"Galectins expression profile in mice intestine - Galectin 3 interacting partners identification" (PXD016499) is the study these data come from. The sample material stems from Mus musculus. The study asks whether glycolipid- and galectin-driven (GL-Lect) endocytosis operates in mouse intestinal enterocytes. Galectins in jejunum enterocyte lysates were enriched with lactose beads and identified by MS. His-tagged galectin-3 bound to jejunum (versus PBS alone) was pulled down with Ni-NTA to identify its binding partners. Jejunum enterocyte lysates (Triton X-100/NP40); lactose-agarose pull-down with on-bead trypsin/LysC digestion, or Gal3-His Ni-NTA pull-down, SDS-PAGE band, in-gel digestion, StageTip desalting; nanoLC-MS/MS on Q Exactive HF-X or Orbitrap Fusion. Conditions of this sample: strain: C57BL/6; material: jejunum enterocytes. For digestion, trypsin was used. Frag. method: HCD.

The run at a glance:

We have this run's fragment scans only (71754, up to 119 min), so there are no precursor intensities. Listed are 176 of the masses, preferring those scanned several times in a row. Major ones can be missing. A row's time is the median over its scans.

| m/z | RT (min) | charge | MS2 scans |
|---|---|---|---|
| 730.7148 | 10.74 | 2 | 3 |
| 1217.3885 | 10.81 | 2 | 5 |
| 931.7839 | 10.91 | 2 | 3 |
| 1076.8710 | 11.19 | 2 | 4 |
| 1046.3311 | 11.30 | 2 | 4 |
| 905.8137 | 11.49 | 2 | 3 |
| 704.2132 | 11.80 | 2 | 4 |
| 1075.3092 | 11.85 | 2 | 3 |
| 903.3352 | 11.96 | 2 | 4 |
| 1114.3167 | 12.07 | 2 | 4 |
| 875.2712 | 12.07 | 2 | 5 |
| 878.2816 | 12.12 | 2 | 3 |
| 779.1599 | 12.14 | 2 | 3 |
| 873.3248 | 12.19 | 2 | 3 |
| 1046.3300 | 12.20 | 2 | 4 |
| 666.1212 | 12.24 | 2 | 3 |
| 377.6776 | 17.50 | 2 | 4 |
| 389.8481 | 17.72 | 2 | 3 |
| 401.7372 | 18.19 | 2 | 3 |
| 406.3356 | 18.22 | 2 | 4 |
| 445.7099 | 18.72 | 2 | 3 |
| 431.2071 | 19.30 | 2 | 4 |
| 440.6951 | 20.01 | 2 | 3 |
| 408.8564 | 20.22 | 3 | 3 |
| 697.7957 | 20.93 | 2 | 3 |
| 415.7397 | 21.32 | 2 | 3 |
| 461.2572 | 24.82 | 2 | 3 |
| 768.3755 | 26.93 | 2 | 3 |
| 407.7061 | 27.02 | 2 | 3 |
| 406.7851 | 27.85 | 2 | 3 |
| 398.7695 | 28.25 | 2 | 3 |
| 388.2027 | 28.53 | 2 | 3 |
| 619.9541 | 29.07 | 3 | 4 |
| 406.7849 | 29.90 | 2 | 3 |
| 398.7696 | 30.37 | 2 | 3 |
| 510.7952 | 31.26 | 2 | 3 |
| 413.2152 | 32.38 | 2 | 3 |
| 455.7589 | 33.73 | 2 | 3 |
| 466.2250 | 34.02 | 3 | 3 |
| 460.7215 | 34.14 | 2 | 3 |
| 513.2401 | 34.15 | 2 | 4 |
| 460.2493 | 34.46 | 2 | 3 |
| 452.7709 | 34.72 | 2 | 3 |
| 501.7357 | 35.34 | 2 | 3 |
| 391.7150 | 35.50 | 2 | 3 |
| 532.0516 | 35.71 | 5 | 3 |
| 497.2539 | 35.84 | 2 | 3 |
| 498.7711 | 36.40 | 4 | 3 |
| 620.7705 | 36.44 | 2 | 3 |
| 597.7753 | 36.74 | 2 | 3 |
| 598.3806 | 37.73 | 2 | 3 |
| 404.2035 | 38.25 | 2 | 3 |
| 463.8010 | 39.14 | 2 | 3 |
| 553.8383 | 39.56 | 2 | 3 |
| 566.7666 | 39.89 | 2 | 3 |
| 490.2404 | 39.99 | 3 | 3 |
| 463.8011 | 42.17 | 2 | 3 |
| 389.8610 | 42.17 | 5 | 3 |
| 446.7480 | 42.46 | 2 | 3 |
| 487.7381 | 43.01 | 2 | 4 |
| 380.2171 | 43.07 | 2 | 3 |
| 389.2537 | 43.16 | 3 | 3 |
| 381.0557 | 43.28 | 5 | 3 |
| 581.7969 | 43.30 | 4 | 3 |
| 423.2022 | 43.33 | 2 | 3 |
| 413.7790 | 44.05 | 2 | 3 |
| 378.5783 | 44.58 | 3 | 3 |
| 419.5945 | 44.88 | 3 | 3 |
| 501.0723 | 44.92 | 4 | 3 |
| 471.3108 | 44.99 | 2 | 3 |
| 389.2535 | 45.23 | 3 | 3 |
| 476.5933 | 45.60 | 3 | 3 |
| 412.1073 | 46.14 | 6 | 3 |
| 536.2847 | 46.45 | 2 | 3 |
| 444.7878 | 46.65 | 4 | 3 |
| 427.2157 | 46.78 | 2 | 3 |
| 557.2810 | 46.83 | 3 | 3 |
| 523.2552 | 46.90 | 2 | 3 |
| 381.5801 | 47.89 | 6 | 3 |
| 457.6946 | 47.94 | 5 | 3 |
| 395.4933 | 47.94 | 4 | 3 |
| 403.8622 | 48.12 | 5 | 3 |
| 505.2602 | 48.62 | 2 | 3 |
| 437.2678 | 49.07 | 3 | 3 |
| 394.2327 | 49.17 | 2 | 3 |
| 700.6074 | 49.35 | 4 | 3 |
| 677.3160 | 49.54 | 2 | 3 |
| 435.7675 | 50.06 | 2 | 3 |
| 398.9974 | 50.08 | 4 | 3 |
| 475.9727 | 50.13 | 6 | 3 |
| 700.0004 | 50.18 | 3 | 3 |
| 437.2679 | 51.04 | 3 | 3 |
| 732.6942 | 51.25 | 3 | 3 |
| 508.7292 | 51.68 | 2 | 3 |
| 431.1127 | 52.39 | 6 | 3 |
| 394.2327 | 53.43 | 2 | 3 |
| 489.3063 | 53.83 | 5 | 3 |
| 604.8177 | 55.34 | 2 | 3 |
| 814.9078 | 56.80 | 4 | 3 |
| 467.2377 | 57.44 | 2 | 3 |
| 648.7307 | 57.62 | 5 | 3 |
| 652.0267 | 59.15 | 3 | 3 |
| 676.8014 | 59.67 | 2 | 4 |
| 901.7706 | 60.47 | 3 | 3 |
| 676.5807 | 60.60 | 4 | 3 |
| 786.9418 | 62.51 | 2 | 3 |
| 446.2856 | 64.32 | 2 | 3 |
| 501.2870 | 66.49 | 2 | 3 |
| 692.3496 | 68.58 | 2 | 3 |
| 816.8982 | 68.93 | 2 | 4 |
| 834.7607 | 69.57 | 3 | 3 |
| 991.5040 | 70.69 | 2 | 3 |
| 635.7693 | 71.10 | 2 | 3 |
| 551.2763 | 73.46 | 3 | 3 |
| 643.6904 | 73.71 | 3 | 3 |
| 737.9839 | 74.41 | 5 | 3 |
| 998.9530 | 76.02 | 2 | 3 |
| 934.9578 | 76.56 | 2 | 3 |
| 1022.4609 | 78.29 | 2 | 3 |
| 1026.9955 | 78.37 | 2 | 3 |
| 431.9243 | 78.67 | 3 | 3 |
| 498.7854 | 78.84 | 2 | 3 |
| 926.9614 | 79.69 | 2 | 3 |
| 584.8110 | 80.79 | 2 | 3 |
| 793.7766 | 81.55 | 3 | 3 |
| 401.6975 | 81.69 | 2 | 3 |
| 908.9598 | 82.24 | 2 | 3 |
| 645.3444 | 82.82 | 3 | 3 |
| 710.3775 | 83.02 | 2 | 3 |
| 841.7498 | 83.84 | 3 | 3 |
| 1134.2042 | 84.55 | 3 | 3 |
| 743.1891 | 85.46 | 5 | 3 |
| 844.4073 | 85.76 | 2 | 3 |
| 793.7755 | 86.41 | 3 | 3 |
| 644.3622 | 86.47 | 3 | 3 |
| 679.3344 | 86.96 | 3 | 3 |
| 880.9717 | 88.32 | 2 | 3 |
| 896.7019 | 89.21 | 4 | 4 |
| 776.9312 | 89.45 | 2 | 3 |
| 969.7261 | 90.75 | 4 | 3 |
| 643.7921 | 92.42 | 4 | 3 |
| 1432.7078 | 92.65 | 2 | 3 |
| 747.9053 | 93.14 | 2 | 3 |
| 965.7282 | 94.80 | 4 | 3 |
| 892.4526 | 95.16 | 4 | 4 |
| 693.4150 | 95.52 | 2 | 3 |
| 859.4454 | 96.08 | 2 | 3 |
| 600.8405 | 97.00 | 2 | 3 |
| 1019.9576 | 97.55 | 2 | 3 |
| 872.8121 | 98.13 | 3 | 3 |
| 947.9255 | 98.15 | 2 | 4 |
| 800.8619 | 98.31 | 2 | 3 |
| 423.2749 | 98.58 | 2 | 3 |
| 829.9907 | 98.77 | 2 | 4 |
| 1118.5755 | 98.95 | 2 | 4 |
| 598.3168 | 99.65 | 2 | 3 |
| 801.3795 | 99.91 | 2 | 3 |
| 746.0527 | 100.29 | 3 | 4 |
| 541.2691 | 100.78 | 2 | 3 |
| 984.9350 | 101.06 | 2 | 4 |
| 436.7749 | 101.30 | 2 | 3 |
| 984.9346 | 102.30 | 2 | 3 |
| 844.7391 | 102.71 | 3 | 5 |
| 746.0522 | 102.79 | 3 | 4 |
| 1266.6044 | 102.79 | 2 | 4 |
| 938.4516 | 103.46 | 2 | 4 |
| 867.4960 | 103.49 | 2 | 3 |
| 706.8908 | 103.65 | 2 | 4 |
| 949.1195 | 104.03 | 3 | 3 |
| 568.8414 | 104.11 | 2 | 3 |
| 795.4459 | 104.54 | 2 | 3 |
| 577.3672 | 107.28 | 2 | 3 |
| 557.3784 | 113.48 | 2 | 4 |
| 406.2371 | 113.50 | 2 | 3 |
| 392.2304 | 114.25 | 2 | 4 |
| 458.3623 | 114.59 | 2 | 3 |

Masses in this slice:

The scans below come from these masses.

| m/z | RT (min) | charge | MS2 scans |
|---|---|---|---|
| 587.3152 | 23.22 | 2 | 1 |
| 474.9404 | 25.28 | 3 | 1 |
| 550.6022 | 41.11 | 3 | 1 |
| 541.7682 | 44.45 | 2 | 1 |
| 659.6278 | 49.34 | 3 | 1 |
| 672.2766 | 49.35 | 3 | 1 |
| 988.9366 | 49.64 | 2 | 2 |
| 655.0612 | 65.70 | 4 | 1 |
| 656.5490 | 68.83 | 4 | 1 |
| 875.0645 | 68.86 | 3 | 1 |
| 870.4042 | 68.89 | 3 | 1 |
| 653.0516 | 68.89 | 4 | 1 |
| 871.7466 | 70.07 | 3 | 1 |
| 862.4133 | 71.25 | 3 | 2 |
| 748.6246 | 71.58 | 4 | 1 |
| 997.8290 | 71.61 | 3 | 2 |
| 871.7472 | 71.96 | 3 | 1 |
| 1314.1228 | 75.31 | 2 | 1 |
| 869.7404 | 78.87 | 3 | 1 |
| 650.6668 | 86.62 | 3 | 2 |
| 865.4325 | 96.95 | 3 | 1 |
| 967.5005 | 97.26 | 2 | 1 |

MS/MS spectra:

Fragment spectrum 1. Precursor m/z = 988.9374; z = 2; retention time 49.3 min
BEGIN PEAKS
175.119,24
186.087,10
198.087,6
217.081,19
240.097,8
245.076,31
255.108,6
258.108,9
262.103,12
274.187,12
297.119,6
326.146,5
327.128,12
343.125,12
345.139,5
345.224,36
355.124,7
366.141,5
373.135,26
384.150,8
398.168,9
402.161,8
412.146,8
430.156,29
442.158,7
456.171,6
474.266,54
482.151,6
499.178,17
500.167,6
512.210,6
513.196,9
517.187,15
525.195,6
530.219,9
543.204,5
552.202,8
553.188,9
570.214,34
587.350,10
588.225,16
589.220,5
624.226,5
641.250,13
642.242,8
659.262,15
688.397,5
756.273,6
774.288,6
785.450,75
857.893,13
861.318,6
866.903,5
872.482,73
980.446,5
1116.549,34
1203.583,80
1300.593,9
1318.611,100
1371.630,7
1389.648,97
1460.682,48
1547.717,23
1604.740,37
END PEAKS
Plausible peptides:
  DEQGSAADSEDSPTIEAVR, probability 0.99
Annotated peaks: 175.119: y1 | 186.087: int QG | 217.081: a2 | 240.097: int EQ-H2O | 245.076: b2 | 258.108: int EQ | 274.187: y2 | 345.139: a3 | 345.224: y3 | 355.124: b3-H2O | 373.135: b3 | 402.161: a4 | 412.146: b4-H2O | 430.156: b4 | 474.266: y4 | 499.178: b5-H2O | 517.187: b5 | 570.214: b6-H2O | 587.350: y5 | 588.225: b6 | 641.250: b7-H2O | 659.262: b7 | 688.397: y6 | 756.273: b8-H2O | 774.288: b8 | 785.450: y7 | 857.893: y17-H2O(2+) | 861.318: b9 | 866.903: y17(2+) | 872.482: y8 | 1116.549: y10 | 1203.583: y11 | 1300.593: y12-H2O | 1318.611: y12 | 1371.630: y13-H2O | 1389.648: y13 | 1460.682: y14 | 1547.717: y15 | 1604.740: y16

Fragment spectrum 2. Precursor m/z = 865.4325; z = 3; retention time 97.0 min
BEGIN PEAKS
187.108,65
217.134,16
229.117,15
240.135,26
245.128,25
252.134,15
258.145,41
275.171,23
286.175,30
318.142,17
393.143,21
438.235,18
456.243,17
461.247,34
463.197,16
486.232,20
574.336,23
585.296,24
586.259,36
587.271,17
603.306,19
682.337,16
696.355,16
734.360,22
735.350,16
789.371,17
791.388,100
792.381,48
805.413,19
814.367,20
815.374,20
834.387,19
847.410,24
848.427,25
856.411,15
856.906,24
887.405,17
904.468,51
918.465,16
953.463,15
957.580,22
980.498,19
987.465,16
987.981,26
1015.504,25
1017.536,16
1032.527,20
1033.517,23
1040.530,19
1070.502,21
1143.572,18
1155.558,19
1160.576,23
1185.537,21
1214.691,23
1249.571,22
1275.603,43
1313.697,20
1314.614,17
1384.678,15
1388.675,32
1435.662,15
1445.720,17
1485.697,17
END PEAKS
Plausible peptides:
  SVVSTFPMGSNVLDQQLGC(+57.02)LWQK, probability 0.99
Annotated peaks: 187.108: b2 | 258.145: y2-NH3 | 275.171: y2 | 286.175: b3 | 456.243: b5-H2O | 461.247: y3 | 574.336: y4 | 603.306: b6-H2O | 734.360: y5 | 791.388: y6 | 904.468: y7 | 987.465: y17(2+) | 1015.504: y8-NH3 | 1032.527: y8 | 1143.572: y9-NH3 | 1160.576: y9 | 1275.603: y10 | 1388.675: y11

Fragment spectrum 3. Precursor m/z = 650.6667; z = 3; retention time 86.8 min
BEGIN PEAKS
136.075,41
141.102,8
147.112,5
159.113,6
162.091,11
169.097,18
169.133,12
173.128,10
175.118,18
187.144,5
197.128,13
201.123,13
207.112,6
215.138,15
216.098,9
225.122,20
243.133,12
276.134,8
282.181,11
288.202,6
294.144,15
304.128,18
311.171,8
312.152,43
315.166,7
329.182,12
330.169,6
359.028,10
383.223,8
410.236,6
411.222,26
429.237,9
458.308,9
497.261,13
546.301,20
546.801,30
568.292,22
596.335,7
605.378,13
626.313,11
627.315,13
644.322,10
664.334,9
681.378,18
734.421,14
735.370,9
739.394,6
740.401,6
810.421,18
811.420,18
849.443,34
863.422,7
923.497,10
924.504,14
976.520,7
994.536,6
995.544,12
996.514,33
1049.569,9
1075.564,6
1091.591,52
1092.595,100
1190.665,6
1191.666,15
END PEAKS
Plausible peptides:
  ETETVFAPVIQAGM(+15.99)EALK, probability 0.90
Annotated peaks: 147.112: y1 | 664.334: y6 | 735.370: y7 | 863.422: y8 | 976.520: y9 | 1075.564: y10

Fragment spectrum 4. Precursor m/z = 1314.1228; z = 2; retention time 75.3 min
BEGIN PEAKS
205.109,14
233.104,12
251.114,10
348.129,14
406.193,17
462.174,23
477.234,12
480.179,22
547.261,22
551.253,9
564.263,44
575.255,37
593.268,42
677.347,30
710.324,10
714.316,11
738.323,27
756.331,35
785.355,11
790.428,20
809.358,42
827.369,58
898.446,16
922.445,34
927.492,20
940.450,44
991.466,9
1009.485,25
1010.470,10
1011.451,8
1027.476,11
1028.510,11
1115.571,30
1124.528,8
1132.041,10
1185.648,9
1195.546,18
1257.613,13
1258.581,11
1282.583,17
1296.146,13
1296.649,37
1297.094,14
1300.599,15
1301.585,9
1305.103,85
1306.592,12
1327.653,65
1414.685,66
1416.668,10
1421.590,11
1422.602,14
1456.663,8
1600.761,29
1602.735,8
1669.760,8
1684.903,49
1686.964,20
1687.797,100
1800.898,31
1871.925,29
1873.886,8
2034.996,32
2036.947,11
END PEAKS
Plausible peptides:
  (+42.01)-AHDGGIYAISWSPDSTHLLSASGDK, probability 0.90
Annotated peaks: 233.104: b2-H2O | 251.114: b2 | 348.129: b3-H2O | 406.193: y4 | 462.174: b5-H2O | 477.234: y5 | 480.179: b5 | 564.263: y6 | 575.255: b6-H2O | 593.268: b6 | 677.347: y7 | 738.323: b7-H2O | 756.331: b7 | 790.428: y8 | 809.358: b8-H2O | 827.369: b8 | 922.445: b9-H2O | 927.492: y9 | 940.450: b9 | 1009.485: b10-H2O | 1027.476: b10 | 1115.571: y11 | 1195.546: b11-H2O | 1257.613: y24(2+) | 1282.583: b12-H2O | 1300.599: b12 | 1305.103: p-H2O(2+) | 1327.653: y13 | 1414.685: y14 | 1600.761: y15 | 1687.797: y16 | 1800.898: y17 | 1871.925: y18 | 2034.996: y19

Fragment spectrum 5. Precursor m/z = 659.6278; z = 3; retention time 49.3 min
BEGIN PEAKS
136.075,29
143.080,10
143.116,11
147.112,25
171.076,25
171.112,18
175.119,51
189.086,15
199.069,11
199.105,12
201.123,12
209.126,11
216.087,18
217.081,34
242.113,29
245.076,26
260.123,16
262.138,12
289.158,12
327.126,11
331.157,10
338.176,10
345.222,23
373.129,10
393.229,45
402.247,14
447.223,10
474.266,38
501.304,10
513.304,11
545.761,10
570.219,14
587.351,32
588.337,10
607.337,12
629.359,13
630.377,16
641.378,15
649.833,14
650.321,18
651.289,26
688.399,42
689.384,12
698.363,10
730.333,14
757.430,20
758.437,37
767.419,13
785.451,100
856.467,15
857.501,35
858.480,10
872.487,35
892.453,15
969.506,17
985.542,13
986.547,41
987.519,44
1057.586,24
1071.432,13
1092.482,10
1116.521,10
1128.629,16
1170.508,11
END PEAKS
Same neutral mass as scan 1, at another charge and at about the same time. Shared peaks include scan 1's b2, y1, y3, y4, y5, y6, y7 and y8.
Plausible peptides:
  DEQGSAADSEDSPTIEAVR, probability 0.99
Annotated peaks: 143.080: int AA | 143.116: int AV-CO | 171.112: int AV | 175.119: y1 | 217.081: a2 | 245.076: b2 | 345.222: y3 | 393.229: y7(2+) | 474.266: y4 | 570.219: b6-H2O | 587.351: y5 | 651.289: y12-NH3(2+) | 688.399: y6 | 785.451: y7 | 872.487: y8 | 969.506: y9-H2O
Likely co-fragmented peptide: STAAEVQQVLNR (2+), giving 189.086: b2 | 260.123: b3 | 402.247: y3 | 757.430: y6 | 985.542: y8

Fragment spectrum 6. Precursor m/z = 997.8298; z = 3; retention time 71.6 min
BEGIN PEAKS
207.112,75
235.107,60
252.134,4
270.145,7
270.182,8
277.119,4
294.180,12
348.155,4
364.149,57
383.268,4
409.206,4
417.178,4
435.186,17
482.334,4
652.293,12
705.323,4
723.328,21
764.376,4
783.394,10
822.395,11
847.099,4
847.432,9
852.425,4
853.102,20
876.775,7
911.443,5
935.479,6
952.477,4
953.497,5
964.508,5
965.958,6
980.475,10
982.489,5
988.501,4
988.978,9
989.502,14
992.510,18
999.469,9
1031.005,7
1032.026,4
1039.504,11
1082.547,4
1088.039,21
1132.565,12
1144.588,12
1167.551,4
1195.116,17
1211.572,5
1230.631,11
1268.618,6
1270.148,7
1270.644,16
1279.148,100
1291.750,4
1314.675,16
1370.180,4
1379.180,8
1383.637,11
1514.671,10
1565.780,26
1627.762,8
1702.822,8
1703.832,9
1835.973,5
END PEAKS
Plausible peptides:
  SFEAPATINSASLHPEKEFLVAGGEDFK, probability 0.99
Annotated peaks: 207.112: a2 | 235.107: b2 | 252.134: int PAT-H2O | 270.145: int PAT | 277.119: int FE | 294.180: y2 | 348.155: int FEA | 364.149: b3 | 409.206: y3 | 417.178: b4-H2O | 435.186: b4 | 652.293: y6 | 705.323: y7-H2O | 723.328: y7 | 783.394: y14(2+) | 822.395: y8 | 876.775: y25(3+) | 935.479: y9 | 1031.005: y19(2+) | 1082.547: y10 | 1088.039: y20(2+) | 1144.588: y21(2+) | 1230.631: y23(2+) | 1270.148: y24-H2O(2+) | 1270.644: y24-NH3(2+) | 1279.148: y24(2+) | 1314.675: y25(2+) | 1370.180: y26-H2O(2+) | 1379.180: y26(2+) | 1565.780: y14 | 1702.822: y15 | 1703.832: y15 isotope

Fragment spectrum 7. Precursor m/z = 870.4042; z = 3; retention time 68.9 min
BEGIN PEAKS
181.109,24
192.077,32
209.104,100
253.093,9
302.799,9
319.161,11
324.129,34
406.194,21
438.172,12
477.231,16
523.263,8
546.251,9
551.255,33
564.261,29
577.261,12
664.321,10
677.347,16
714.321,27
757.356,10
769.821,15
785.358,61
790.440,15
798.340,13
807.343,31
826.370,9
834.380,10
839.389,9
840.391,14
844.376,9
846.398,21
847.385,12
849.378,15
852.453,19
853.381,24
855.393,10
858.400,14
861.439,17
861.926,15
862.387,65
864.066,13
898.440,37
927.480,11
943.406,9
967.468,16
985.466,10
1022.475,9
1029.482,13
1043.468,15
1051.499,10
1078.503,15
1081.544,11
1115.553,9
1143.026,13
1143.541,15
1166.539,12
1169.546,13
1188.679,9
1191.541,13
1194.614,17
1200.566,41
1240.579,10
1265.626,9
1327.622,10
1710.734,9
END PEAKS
Plausible peptides: unidentified

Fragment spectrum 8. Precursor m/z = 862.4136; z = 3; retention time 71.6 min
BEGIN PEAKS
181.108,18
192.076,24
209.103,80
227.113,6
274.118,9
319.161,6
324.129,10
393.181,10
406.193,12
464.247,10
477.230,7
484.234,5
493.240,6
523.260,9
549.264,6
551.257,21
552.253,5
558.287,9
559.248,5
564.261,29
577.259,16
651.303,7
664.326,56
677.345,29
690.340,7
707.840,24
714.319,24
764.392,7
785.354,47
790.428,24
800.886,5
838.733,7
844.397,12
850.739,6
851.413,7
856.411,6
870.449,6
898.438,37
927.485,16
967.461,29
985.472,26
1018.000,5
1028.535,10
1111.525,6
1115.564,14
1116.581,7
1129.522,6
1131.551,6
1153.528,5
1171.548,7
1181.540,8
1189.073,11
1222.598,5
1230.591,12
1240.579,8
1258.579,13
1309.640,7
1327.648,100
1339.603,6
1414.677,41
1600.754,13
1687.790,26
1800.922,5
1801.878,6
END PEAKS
Relative to scan 4, this peptide measures about 42.01 Da lighter. Shared peaks include scan 4's y7, y8, y9, y11, y13, y14, y15 and y16. Moved by the same mass: scan 4's b2 to 209.103, b6 to 551.257, b7 to 714.319, b8 to 785.354, b9 to 898.438.
Plausible peptides:
  AHDGGIYAISWSPDSTHLLSASGDK, probability 0.99
Annotated peaks: 181.108: a2 | 209.103: b2 | 274.118: y6-NH3(2+) | 319.161: y3 | 324.129: b3 | 393.181: b8(2+) | 406.193: y4 | 464.247: y9(2+) | 477.230: y5 | 484.234: b10-H2O(2+) | 493.240: b10(2+) | 523.260: a6 | 551.257: b6 | 558.287: y11(2+) | 564.261: y6 | 651.303: int PDSTHL | 664.326: y13(2+) | 677.345: y7 | 707.840: y14(2+) | 714.319: b7 | 785.354: b8 | 790.428: y8 | 800.886: y15(2+) | 838.733: y24(3+) | 844.397: y16(2+) | 856.411: p-H2O(3+) | 870.449: a9 | 898.438: b9 | 927.485: y9 | 967.461: b10-H2O | 985.472: b10 | 1028.535: y10 | 1115.564: y11 | 1131.551: y22(2+) | 1171.548: b11 | 1189.073: y23(2+) | 1230.591: y12 | 1240.579: b12-H2O | 1258.579: b12 | 1309.640: y13-H2O | 1327.648: y13 | 1414.677: y14 | 1600.754: y15 | 1687.790: y16

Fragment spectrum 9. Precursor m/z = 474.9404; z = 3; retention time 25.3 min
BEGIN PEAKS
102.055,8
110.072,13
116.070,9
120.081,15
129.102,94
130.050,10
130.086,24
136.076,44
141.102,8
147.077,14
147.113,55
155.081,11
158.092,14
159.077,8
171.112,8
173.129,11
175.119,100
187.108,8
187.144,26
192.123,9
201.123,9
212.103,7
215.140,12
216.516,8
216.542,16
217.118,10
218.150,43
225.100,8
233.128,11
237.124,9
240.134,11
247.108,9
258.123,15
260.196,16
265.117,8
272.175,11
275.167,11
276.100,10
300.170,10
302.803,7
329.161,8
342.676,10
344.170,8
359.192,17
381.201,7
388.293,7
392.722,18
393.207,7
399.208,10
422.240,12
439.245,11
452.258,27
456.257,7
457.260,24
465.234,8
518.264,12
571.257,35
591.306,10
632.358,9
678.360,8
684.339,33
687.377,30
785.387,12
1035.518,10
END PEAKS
Plausible peptides:
  SHRPVTLEDLKK, probability 0.90
Annotated peaks: 102.055: Imm-E | 110.072: Imm-H | 129.102: y1-H2O | 130.086: y1-NH3 | 147.113: y1 | 225.100: b2 | 381.201: b3 | 388.293: y3 | 518.264: b9(2+) | 632.358: y5 | 678.360: b6 | 1035.518: b9

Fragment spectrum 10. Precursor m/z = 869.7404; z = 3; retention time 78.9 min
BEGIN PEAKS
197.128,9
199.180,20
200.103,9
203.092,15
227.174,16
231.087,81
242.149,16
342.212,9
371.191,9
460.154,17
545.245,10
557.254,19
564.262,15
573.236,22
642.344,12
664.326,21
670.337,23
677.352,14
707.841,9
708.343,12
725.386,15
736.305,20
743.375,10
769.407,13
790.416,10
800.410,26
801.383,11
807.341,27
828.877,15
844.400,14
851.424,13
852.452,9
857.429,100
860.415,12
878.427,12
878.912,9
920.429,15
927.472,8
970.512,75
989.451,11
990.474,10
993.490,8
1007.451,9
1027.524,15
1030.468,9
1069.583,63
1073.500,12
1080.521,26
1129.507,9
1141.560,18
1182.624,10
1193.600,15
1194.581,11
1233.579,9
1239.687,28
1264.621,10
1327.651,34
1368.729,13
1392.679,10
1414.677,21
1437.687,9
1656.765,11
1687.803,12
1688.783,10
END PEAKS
Against scan 8, the neutral mass is about 21.98 Da heavier. Recurring here: that scan's y8, y9, y13, y13(2+), y14, y14(2+), y16 and y16(2+). Shifted by that mass: scan 8's b6 to 573.236, b7 to 736.305, b8 to 807.341, b9 to 920.429, b10 to 1007.451.
Plausible peptides:
  AHDGGIYAISWSPDSTHLLSASGDK, carrying a sodium ion in place of a proton (+21.982 Da) at an undetermined site, probability 0.90
Annotated peaks: 460.154: b5 | 545.245: a6 | 564.262: y6 | 573.236: b6 | 664.326: y13(2+) | 677.352: y7 | 707.841: y14(2+) | 708.343: y14(2+) isotope | 736.305: b7 | 790.416: y8 | 807.341: b8 | 844.400: y16(2+) | 920.429: b9 | 927.472: y9 | 989.451: b10-H2O | 1007.451: b10 | 1327.651: y13 | 1414.677: y14 | 1687.803: y16

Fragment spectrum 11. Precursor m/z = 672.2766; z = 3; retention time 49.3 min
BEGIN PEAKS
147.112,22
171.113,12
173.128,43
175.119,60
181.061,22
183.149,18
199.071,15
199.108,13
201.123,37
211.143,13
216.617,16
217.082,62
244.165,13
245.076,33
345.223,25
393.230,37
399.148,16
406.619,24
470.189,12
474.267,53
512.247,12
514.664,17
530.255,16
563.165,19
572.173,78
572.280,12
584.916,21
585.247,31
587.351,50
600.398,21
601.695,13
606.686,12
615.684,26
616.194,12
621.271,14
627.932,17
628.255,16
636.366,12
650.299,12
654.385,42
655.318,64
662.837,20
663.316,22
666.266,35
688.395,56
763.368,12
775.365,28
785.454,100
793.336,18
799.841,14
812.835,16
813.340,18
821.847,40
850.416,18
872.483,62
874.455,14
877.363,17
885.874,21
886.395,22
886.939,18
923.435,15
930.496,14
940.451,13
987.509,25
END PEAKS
Relative to scan 5, this peptide measures about 37.95 Da heavier. Recurring here: that scan's y1, y3, y4, y5, y6, y7, y7(2+) and y8.
Plausible peptides:
  DEQGSAADSEDSPTIEAVR with a calcium ion in place of two protons (+37.947 Da); the site is not settled, probability 0.90
Annotated peaks: 171.113: int AV | 175.119: y1 | 199.108: int PT | 217.082: a2 | 245.076: b2 | 345.223: y3 | 393.230: y7(2+) | 474.267: y4 | 587.351: y5 | 666.266: p-H2O(3+) | 688.395: y6 | 785.454: y7 | 793.336: y15(2+) | 812.835: y16-H2O(2+) | 813.340: y16-NH3(2+) | 821.847: y16(2+) | 872.483: y8 | 877.363: y17-NH3(2+) | 885.874: y17(2+) | 987.509: y9

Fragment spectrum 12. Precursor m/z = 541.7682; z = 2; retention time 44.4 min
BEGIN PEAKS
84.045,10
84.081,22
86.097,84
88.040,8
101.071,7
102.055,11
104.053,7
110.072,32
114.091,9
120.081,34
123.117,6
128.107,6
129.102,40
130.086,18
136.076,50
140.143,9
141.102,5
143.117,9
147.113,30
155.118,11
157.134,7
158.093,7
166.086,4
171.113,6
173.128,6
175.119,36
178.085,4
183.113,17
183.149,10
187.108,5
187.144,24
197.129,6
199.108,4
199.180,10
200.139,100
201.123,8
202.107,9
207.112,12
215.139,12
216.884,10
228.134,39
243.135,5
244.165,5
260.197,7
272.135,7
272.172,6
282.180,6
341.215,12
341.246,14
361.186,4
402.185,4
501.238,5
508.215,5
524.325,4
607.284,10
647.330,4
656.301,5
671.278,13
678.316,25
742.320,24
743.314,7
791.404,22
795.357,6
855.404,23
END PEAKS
Plausible peptides:
  NLLAYM(+15.99)GER, probability 0.99
Annotated peaks: 84.045: Imm-E-H2O | 86.097: Imm-L/I | 102.055: Imm-E | 104.053: Imm-M | 136.076: Imm-Y | 158.093: y1-NH3 | 175.119: y1 | 200.139: a2 | 228.134: b2 | 341.215: b3 | 361.186: y3 | 508.215: y4 | 607.284: y5-CH4SO | 671.278: y5 | 678.316: y6-CH4SO | 742.320: y6 | 791.404: y7-CH4SO | 855.404: y7

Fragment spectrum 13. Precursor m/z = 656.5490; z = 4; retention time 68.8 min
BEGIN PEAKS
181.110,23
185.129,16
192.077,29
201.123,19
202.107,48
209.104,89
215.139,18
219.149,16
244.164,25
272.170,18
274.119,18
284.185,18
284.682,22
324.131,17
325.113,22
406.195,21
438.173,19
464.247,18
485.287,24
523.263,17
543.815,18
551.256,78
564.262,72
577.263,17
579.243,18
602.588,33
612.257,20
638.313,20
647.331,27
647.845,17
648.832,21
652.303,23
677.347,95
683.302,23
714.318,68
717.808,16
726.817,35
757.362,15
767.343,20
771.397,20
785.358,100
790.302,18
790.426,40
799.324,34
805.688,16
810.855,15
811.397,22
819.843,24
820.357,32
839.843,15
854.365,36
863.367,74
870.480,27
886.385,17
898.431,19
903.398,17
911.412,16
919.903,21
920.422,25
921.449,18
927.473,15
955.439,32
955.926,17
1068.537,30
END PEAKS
Against scan 8, the neutral mass is about 37.95 Da heavier. Shared peaks include that scan's b8, b9, y4, y6, y7, y8, y9 and y9(2+). Shifted by that mass, divided by the ion's charge: scan 8's y13(2+) to 683.302, y14(2+) to 726.817, y15(2+) to 819.843, y16(2+) to 863.367.
Plausible peptides:
  AHDGGIYAISWSPDSTHLLSASGDK + a calcium ion in place of two protons (+37.947 Da) (site open), probability 0.90
Annotated peaks: 181.110: a2 | 185.129: int AI | 201.123: int IS | 209.104: b2 | 274.119: y6-NH3(2+) | 324.131: b3 | 406.195: y4 | 438.173: b5 | 464.247: y9(2+) | 523.263: a6 | 551.256: b6 | 564.262: y6 | 652.303: p-NH3(4+) | 677.347: y7 | 683.302: y13(2+) | 714.318: b7 | 717.808: y14-H2O(2+) | 726.817: y14(2+) | 757.362: a8 | 767.343: y22(3+) | 785.358: b8 | 790.426: y8 | 805.688: y23(3+) | 810.855: y15-H2O(2+) | 819.843: y15(2+) | 839.843: b16-H2O(2+) | 854.365: y16-H2O(2+) | 863.367: y16(2+) | 898.431: b9 | 911.412: y17-NH3(2+) | 919.903: y17(2+) | 927.473: y9 | 955.439: y18(2+)

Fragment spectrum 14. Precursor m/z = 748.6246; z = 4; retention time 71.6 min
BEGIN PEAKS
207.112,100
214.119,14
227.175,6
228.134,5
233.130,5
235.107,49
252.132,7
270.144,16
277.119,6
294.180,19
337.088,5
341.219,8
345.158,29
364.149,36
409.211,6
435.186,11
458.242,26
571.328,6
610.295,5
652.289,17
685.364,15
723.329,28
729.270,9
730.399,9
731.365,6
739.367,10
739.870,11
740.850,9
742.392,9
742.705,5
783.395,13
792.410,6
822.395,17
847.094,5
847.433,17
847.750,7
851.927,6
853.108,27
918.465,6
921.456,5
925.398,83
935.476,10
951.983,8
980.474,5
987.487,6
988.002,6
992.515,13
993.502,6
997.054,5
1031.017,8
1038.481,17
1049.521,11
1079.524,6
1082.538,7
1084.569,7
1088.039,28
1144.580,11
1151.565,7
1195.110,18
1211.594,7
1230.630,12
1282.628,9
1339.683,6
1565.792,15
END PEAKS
The same neutral mass as scan 6, in a different charge state and at about the same time. Recurring here: that scan's y9, y10, y14, y14(2+), y19(2+), y20(2+), y21(2+) and y23(2+).
Plausible peptides:
  SFEAPATINSASLHPEKEFLVAGGEDFK, probability 0.99
Annotated peaks: 207.112: a2 | 228.134: int IN | 235.107: b2 | 252.132: int PAT-H2O | 270.144: int PAT | 277.119: int FE | 294.180: y2 | 341.219: int LVAG | 364.149: b3 | 409.211: y3 | 435.186: b4 | 652.289: y6 | 723.329: y7 | 783.395: y14(2+) | 822.395: y8 | 851.927: y15(2+) | 853.108: y24(3+) | 918.465: y9-NH3 | 935.476: y9 | 951.983: y17(2+) | 987.487: y18(2+) | 1031.017: y19(2+) | 1079.524: y20-NH3(2+) | 1082.538: y10 | 1088.039: y20(2+) | 1144.580: y21(2+) | 1195.110: y22(2+) | 1211.594: y11 | 1230.630: y23(2+) | 1339.683: y12 | 1565.792: y14

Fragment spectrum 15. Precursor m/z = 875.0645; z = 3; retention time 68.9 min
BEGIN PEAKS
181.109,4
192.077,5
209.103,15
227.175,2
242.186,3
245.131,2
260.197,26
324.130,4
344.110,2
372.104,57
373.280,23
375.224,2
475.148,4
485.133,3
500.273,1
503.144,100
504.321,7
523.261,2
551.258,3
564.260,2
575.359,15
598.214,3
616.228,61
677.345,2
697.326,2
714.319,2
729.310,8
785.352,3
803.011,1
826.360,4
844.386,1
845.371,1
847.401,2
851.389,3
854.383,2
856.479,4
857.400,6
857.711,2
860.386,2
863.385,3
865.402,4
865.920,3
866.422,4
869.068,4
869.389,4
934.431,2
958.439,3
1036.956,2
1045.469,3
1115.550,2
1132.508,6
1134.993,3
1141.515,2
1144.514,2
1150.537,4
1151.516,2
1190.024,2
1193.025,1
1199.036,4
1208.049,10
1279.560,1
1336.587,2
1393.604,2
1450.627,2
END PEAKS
Plausible peptides:
  AHDGGIYAISWSPDSTHLLSASGDK with a potassium ion in place of a proton (+37.956 Da); the site is not settled, probability 0.40
Annotated peaks: 181.109: a2 | 209.103: b2 | 324.130: b3 | 523.261: a6 | 551.258: b6 | 564.260: y6 | 677.345: y7 | 714.319: b7 | 785.352: b8 | 851.389: y24(3+) | 854.383: y16-H2O(2+) | 863.385: y16(2+) | 869.068: p-H2O(3+) | 869.389: p-NH3(3+) | 1036.956: y19(2+) | 1115.550: y11 | 1141.515: y22-H2O(2+) | 1150.537: y22(2+) | 1199.036: y23-H2O(2+) | 1208.049: y23(2+)

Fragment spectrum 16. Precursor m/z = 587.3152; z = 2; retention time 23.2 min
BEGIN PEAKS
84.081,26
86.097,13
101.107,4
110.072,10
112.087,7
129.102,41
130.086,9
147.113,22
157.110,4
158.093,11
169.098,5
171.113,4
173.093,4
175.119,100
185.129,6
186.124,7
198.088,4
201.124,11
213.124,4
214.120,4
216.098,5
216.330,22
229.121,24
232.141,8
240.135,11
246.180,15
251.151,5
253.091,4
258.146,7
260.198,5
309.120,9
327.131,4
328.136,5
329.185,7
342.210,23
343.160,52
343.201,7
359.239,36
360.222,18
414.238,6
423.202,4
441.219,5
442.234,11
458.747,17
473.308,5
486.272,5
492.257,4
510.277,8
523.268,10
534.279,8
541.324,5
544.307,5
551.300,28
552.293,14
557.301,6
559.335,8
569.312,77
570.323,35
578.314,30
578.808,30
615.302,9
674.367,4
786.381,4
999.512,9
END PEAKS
Plausible peptides:
  KELEDLRDR, probability 0.95
Annotated peaks: 84.081: Imm-K-NH3 | 86.097: Imm-L/I | 101.107: a1 | 112.087: Imm-R-NH3 | 157.110: y1-H2O | 158.093: y1-NH3 | 175.119: y1 | 240.135: b2-H2O | 258.146: b2 | 458.747: y7(2+) | 523.268: y8(2+) | 541.324: y4-H2O | 559.335: y4 | 578.314: p-H2O(2+) | 578.808: p-NH3(2+) | 615.302: b5 | 674.367: y5 | 786.381: y6-NH3 | 999.512: b8

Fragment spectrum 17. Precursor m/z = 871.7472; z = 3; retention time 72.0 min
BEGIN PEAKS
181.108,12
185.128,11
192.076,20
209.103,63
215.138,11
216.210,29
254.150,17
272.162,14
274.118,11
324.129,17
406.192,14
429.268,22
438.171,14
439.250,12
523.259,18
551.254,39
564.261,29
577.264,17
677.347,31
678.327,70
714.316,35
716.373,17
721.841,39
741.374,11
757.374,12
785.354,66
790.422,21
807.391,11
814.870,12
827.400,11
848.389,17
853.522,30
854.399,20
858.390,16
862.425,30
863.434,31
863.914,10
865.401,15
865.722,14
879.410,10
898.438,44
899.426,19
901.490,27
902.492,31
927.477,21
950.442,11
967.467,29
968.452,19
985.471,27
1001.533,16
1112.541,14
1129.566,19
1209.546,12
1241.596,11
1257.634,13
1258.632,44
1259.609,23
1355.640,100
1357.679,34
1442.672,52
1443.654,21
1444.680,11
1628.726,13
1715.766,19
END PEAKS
Relative to scan 8, this peptide measures about 28.00 Da heavier. The peaks in common include that scan's b8, b9, b10, y4, y6, y7, y8 and y9. Shifted by that mass, divided by the ion's charge: scan 8's y14 to 1442.672, y14(2+) to 721.841, y15 to 1628.726, y15(2+) to 814.870, y16 to 1715.766.
Plausible peptides:
  AHDGGIYAISWSPDS(+27.99)THLLSASGDK, probability 0.70
  AHDGGIYAISWSPDST(+27.99)HLLSASGDK, probability 0.15
Localization is not certain.
Annotated peaks under the best match: 181.108: a2 | 185.128: int AI | 209.103: b2 | 254.150: int AIS-H2O | 272.162: int AIS | 274.118: y6-NH3(2+) | 324.129: b3 | 406.192: y4 | 438.171: b5 | 523.259: a6 | 551.254: b6 | 564.261: y6 | 577.264: b11-H2O(2+) | 677.347: y7 | 678.327: b13(2+) | 714.316: b7 | 721.841: y14(2+) | 785.354: b8 | 790.422: y8 | 814.870: y15(2+) | 858.390: y16(2+) | 898.438: b9 | 927.477: y9 | 950.442: y18(2+) | 967.467: b10-H2O | 985.471: b10 | 1355.640: b13 | 1442.672: y14 | 1628.726: y15 | 1715.766: y16

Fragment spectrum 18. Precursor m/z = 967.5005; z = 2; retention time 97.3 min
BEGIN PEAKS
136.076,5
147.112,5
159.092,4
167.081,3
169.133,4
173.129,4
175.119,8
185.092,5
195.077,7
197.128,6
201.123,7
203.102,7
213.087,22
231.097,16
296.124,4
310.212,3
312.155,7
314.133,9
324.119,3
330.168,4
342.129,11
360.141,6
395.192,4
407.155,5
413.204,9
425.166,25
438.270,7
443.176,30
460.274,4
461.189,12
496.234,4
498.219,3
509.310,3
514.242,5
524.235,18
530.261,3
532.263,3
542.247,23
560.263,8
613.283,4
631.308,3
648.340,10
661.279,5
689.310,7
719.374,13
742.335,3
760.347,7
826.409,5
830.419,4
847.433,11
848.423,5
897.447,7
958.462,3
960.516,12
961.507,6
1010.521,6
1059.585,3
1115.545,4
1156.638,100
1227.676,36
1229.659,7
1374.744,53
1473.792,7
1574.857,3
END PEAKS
Against scan 3, the neutral mass is about 15.99 Da lighter. The peaks in common include scan 3's y1. Moved by the same mass: scan 3's y6 to 648.340, y7 to 719.374, y8 to 847.433, y9 to 960.516, y10 to 1059.585.
Plausible peptides:
  ETETVFAPVIQAGMEALK, probability 0.99
Annotated peaks: 147.112: y1 | 169.133: int PV-CO | 173.129: int TV-CO | 197.128: int PV | 201.123: int TV | 203.102: a2 | 213.087: b2-H2O | 231.097: b2 | 310.212: int PVI | 312.155: int ETV-H2O | 330.168: int ETV | 342.129: b3-H2O | 360.141: b3 | 438.270: int PVIQ | 443.176: b4-H2O | 460.274: y4 | 461.189: b4 | 509.310: int PVIQA | 542.247: b5-H2O | 631.308: y6-NH3 | 648.340: y6 | 689.310: b6-H2O | 719.374: y7 | 760.347: b7-H2O | 847.433: y8 | 960.516: y9 | 1059.585: y10 | 1156.638: y11 | 1227.676: y12 | 1374.744: y13 | 1574.857: y15

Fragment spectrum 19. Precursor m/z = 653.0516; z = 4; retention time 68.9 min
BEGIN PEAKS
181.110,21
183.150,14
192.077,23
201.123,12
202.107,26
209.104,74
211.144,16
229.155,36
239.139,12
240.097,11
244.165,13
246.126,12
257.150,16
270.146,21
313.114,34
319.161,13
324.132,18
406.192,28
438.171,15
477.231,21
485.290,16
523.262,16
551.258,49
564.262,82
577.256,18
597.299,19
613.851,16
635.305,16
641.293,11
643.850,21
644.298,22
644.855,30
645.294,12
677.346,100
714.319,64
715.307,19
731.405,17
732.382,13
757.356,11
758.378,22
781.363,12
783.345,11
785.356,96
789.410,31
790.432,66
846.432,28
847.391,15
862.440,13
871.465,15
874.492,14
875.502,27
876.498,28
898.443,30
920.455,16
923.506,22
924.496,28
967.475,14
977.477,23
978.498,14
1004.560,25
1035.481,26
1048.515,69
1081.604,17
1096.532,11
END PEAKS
Compared with scan 8, this peptide measures about 23.96 Da heavier. Recurring here: that scan's b8, b9, y3, y4, y5, y6, y7 and y8.
Plausible peptides:
  AHDGGIYAISWSPDSTHLLSASGDK and an aluminium ion in place of three protons (+23.958 Da), position not fixed by the fragments, probability 0.90
Annotated peaks: 181.110: a2 | 201.123: int IS | 209.104: b2 | 319.161: y3 | 324.132: b3 | 406.192: y4 | 438.171: b5 | 477.231: y5 | 523.262: a6 | 551.258: b6 | 564.262: y6 | 677.346: y7 | 714.319: b7 | 785.356: b8 | 790.432: y8 | 898.443: b9

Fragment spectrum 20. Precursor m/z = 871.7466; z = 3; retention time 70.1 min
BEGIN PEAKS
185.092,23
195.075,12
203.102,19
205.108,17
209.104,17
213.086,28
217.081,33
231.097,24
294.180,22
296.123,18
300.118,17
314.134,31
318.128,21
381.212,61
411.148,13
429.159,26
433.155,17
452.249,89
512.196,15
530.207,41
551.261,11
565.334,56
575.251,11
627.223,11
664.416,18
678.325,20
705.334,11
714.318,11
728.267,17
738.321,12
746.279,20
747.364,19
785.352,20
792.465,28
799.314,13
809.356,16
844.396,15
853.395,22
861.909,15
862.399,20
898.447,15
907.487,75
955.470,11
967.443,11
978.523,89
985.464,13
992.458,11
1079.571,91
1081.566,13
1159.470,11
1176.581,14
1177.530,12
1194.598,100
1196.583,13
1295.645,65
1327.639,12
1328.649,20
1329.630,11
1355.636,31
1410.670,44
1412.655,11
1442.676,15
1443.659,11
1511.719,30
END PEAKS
Plausible peptides:
  AHDGGIYAISWSPDSTHLLS(+27.99)ASGDK, probability 0.15
  AHDGGIYAISWSPDSTHLLSAS(+27.99)GDK, probability 0.15
  AHDGGIYAISWSPDSTHLLSASGDK(+27.99), probability 0.05
Localization is not certain.
Annotated peaks under the best match: 209.104: b2 | 551.261: b6 | 678.325: b13(2+) | 705.334: y7 | 714.318: b7 | 785.352: b8 | 898.447: b9 | 955.470: y9 | 985.464: b10 | 1327.639: a13 | 1328.649: a13 isotope | 1355.636: b13 | 1442.676: y14

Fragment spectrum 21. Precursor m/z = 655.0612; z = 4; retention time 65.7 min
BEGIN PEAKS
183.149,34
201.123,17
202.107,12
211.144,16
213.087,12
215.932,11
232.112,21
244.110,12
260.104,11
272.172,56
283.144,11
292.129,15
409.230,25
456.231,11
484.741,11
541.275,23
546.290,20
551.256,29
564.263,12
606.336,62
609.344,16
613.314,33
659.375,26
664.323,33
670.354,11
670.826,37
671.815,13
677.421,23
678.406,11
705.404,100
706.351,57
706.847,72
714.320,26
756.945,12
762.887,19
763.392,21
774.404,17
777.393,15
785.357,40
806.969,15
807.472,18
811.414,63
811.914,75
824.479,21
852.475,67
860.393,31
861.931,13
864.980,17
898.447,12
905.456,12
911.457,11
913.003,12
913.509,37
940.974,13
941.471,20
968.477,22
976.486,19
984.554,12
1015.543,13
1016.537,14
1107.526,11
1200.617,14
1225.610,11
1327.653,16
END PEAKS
Plausible peptides:
  AHDGGIYAISW(+31.99)SPDSTHLLSASGDK, probability 0.40
Annotated peaks: 551.256: b6 | 564.263: y6 | 664.323: y13(2+) | 714.320: b7 | 785.357: b8 | 860.393: y16(2+) | 898.447: b9 | 1327.653: y13

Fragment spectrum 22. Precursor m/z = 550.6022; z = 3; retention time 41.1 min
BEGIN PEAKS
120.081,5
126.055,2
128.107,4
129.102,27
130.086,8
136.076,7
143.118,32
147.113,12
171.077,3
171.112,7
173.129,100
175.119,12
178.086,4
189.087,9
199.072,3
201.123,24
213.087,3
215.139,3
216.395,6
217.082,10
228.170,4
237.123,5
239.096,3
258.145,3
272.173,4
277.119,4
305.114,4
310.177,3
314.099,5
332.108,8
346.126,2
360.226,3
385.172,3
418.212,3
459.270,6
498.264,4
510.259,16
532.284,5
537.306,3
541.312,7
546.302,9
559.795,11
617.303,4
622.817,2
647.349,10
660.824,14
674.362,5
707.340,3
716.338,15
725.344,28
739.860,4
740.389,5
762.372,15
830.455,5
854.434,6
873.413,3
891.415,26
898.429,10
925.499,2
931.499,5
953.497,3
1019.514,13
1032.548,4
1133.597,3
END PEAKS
Plausible peptides:
  SLESDVKEDTSGNLR, probability 0.99
Annotated peaks: 171.077: int TS-H2O | 173.129: a2 | 175.119: y1 | 189.087: int TS | 199.072: int ES-H2O | 201.123: b2 | 217.082: int ES | 228.170: int VK | 258.145: int KE | 314.099: int ESD-H2O | 332.108: int ESD | 346.126: int EDT | 459.270: y4 | 510.259: y9(2+) | 546.302: y5 | 559.795: y10(2+) | 617.303: y11(2+) | 647.349: y6 | 660.824: y12(2+) | 716.338: y13-H2O(2+) | 725.344: y13(2+) | 762.372: y7 | 873.413: y8-H2O | 891.415: y8 | 1019.514: y9

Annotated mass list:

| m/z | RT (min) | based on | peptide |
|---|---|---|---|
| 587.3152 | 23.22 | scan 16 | KELEDLRDR |
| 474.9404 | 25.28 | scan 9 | SHRPVTLEDLKK |
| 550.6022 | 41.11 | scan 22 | SLESDVKEDTSGNLR |
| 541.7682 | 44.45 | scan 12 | NLLAYM(+15.99)GER |
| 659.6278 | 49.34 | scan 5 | DEQGSAADSEDSPTIEAVR |
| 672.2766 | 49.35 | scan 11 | DEQGSAADSEDSPTIEAVR with a calcium ion in place of two protons (+37.947 Da) (unlocalised) |
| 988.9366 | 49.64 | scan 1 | DEQGSAADSEDSPTIEAVR |
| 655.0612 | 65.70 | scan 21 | AHDGGIYAISW(+31.99)SPDSTHLLSASGDK (only a guess) |
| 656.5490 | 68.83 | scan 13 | AHDGGIYAISWSPDSTHLLSASGDK, carrying a calcium ion in place of two protons (+37.947 Da) at an undetermined site |
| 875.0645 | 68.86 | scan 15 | AHDGGIYAISWSPDSTHLLSASGDK with a potassium ion in place of a proton (+37.956 Da); the site is not settled (only a guess) |
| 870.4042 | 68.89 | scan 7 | unlabelled |
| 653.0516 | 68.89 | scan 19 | AHDGGIYAISWSPDSTHLLSASGDK + an aluminium ion in place of three protons (+23.958 Da) (site open) |
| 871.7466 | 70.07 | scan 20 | AHDGGIYAISWSPDSTHLLS(+27.99)ASGDK (only a guess) |
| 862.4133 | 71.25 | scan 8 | AHDGGIYAISWSPDSTHLLSASGDK |
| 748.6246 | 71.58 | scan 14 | SFEAPATINSASLHPEKEFLVAGGEDFK |
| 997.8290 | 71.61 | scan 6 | SFEAPATINSASLHPEKEFLVAGGEDFK |
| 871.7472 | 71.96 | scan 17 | AHDGGIYAISWSPDS(+27.99)THLLSASGDK (site uncertain) |
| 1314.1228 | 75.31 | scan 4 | (+42.01)-AHDGGIYAISWSPDSTHLLSASGDK |
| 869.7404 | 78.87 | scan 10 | AHDGGIYAISWSPDSTHLLSASGDK + a sodium ion in place of a proton (+21.982 Da) (site open) |
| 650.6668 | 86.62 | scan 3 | ETETVFAPVIQAGM(+15.99)EALK |
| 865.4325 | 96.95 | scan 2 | SVVSTFPMGSNVLDQQLGC(+57.02)LWQK |
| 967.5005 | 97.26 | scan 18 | ETETVFAPVIQAGMEALK |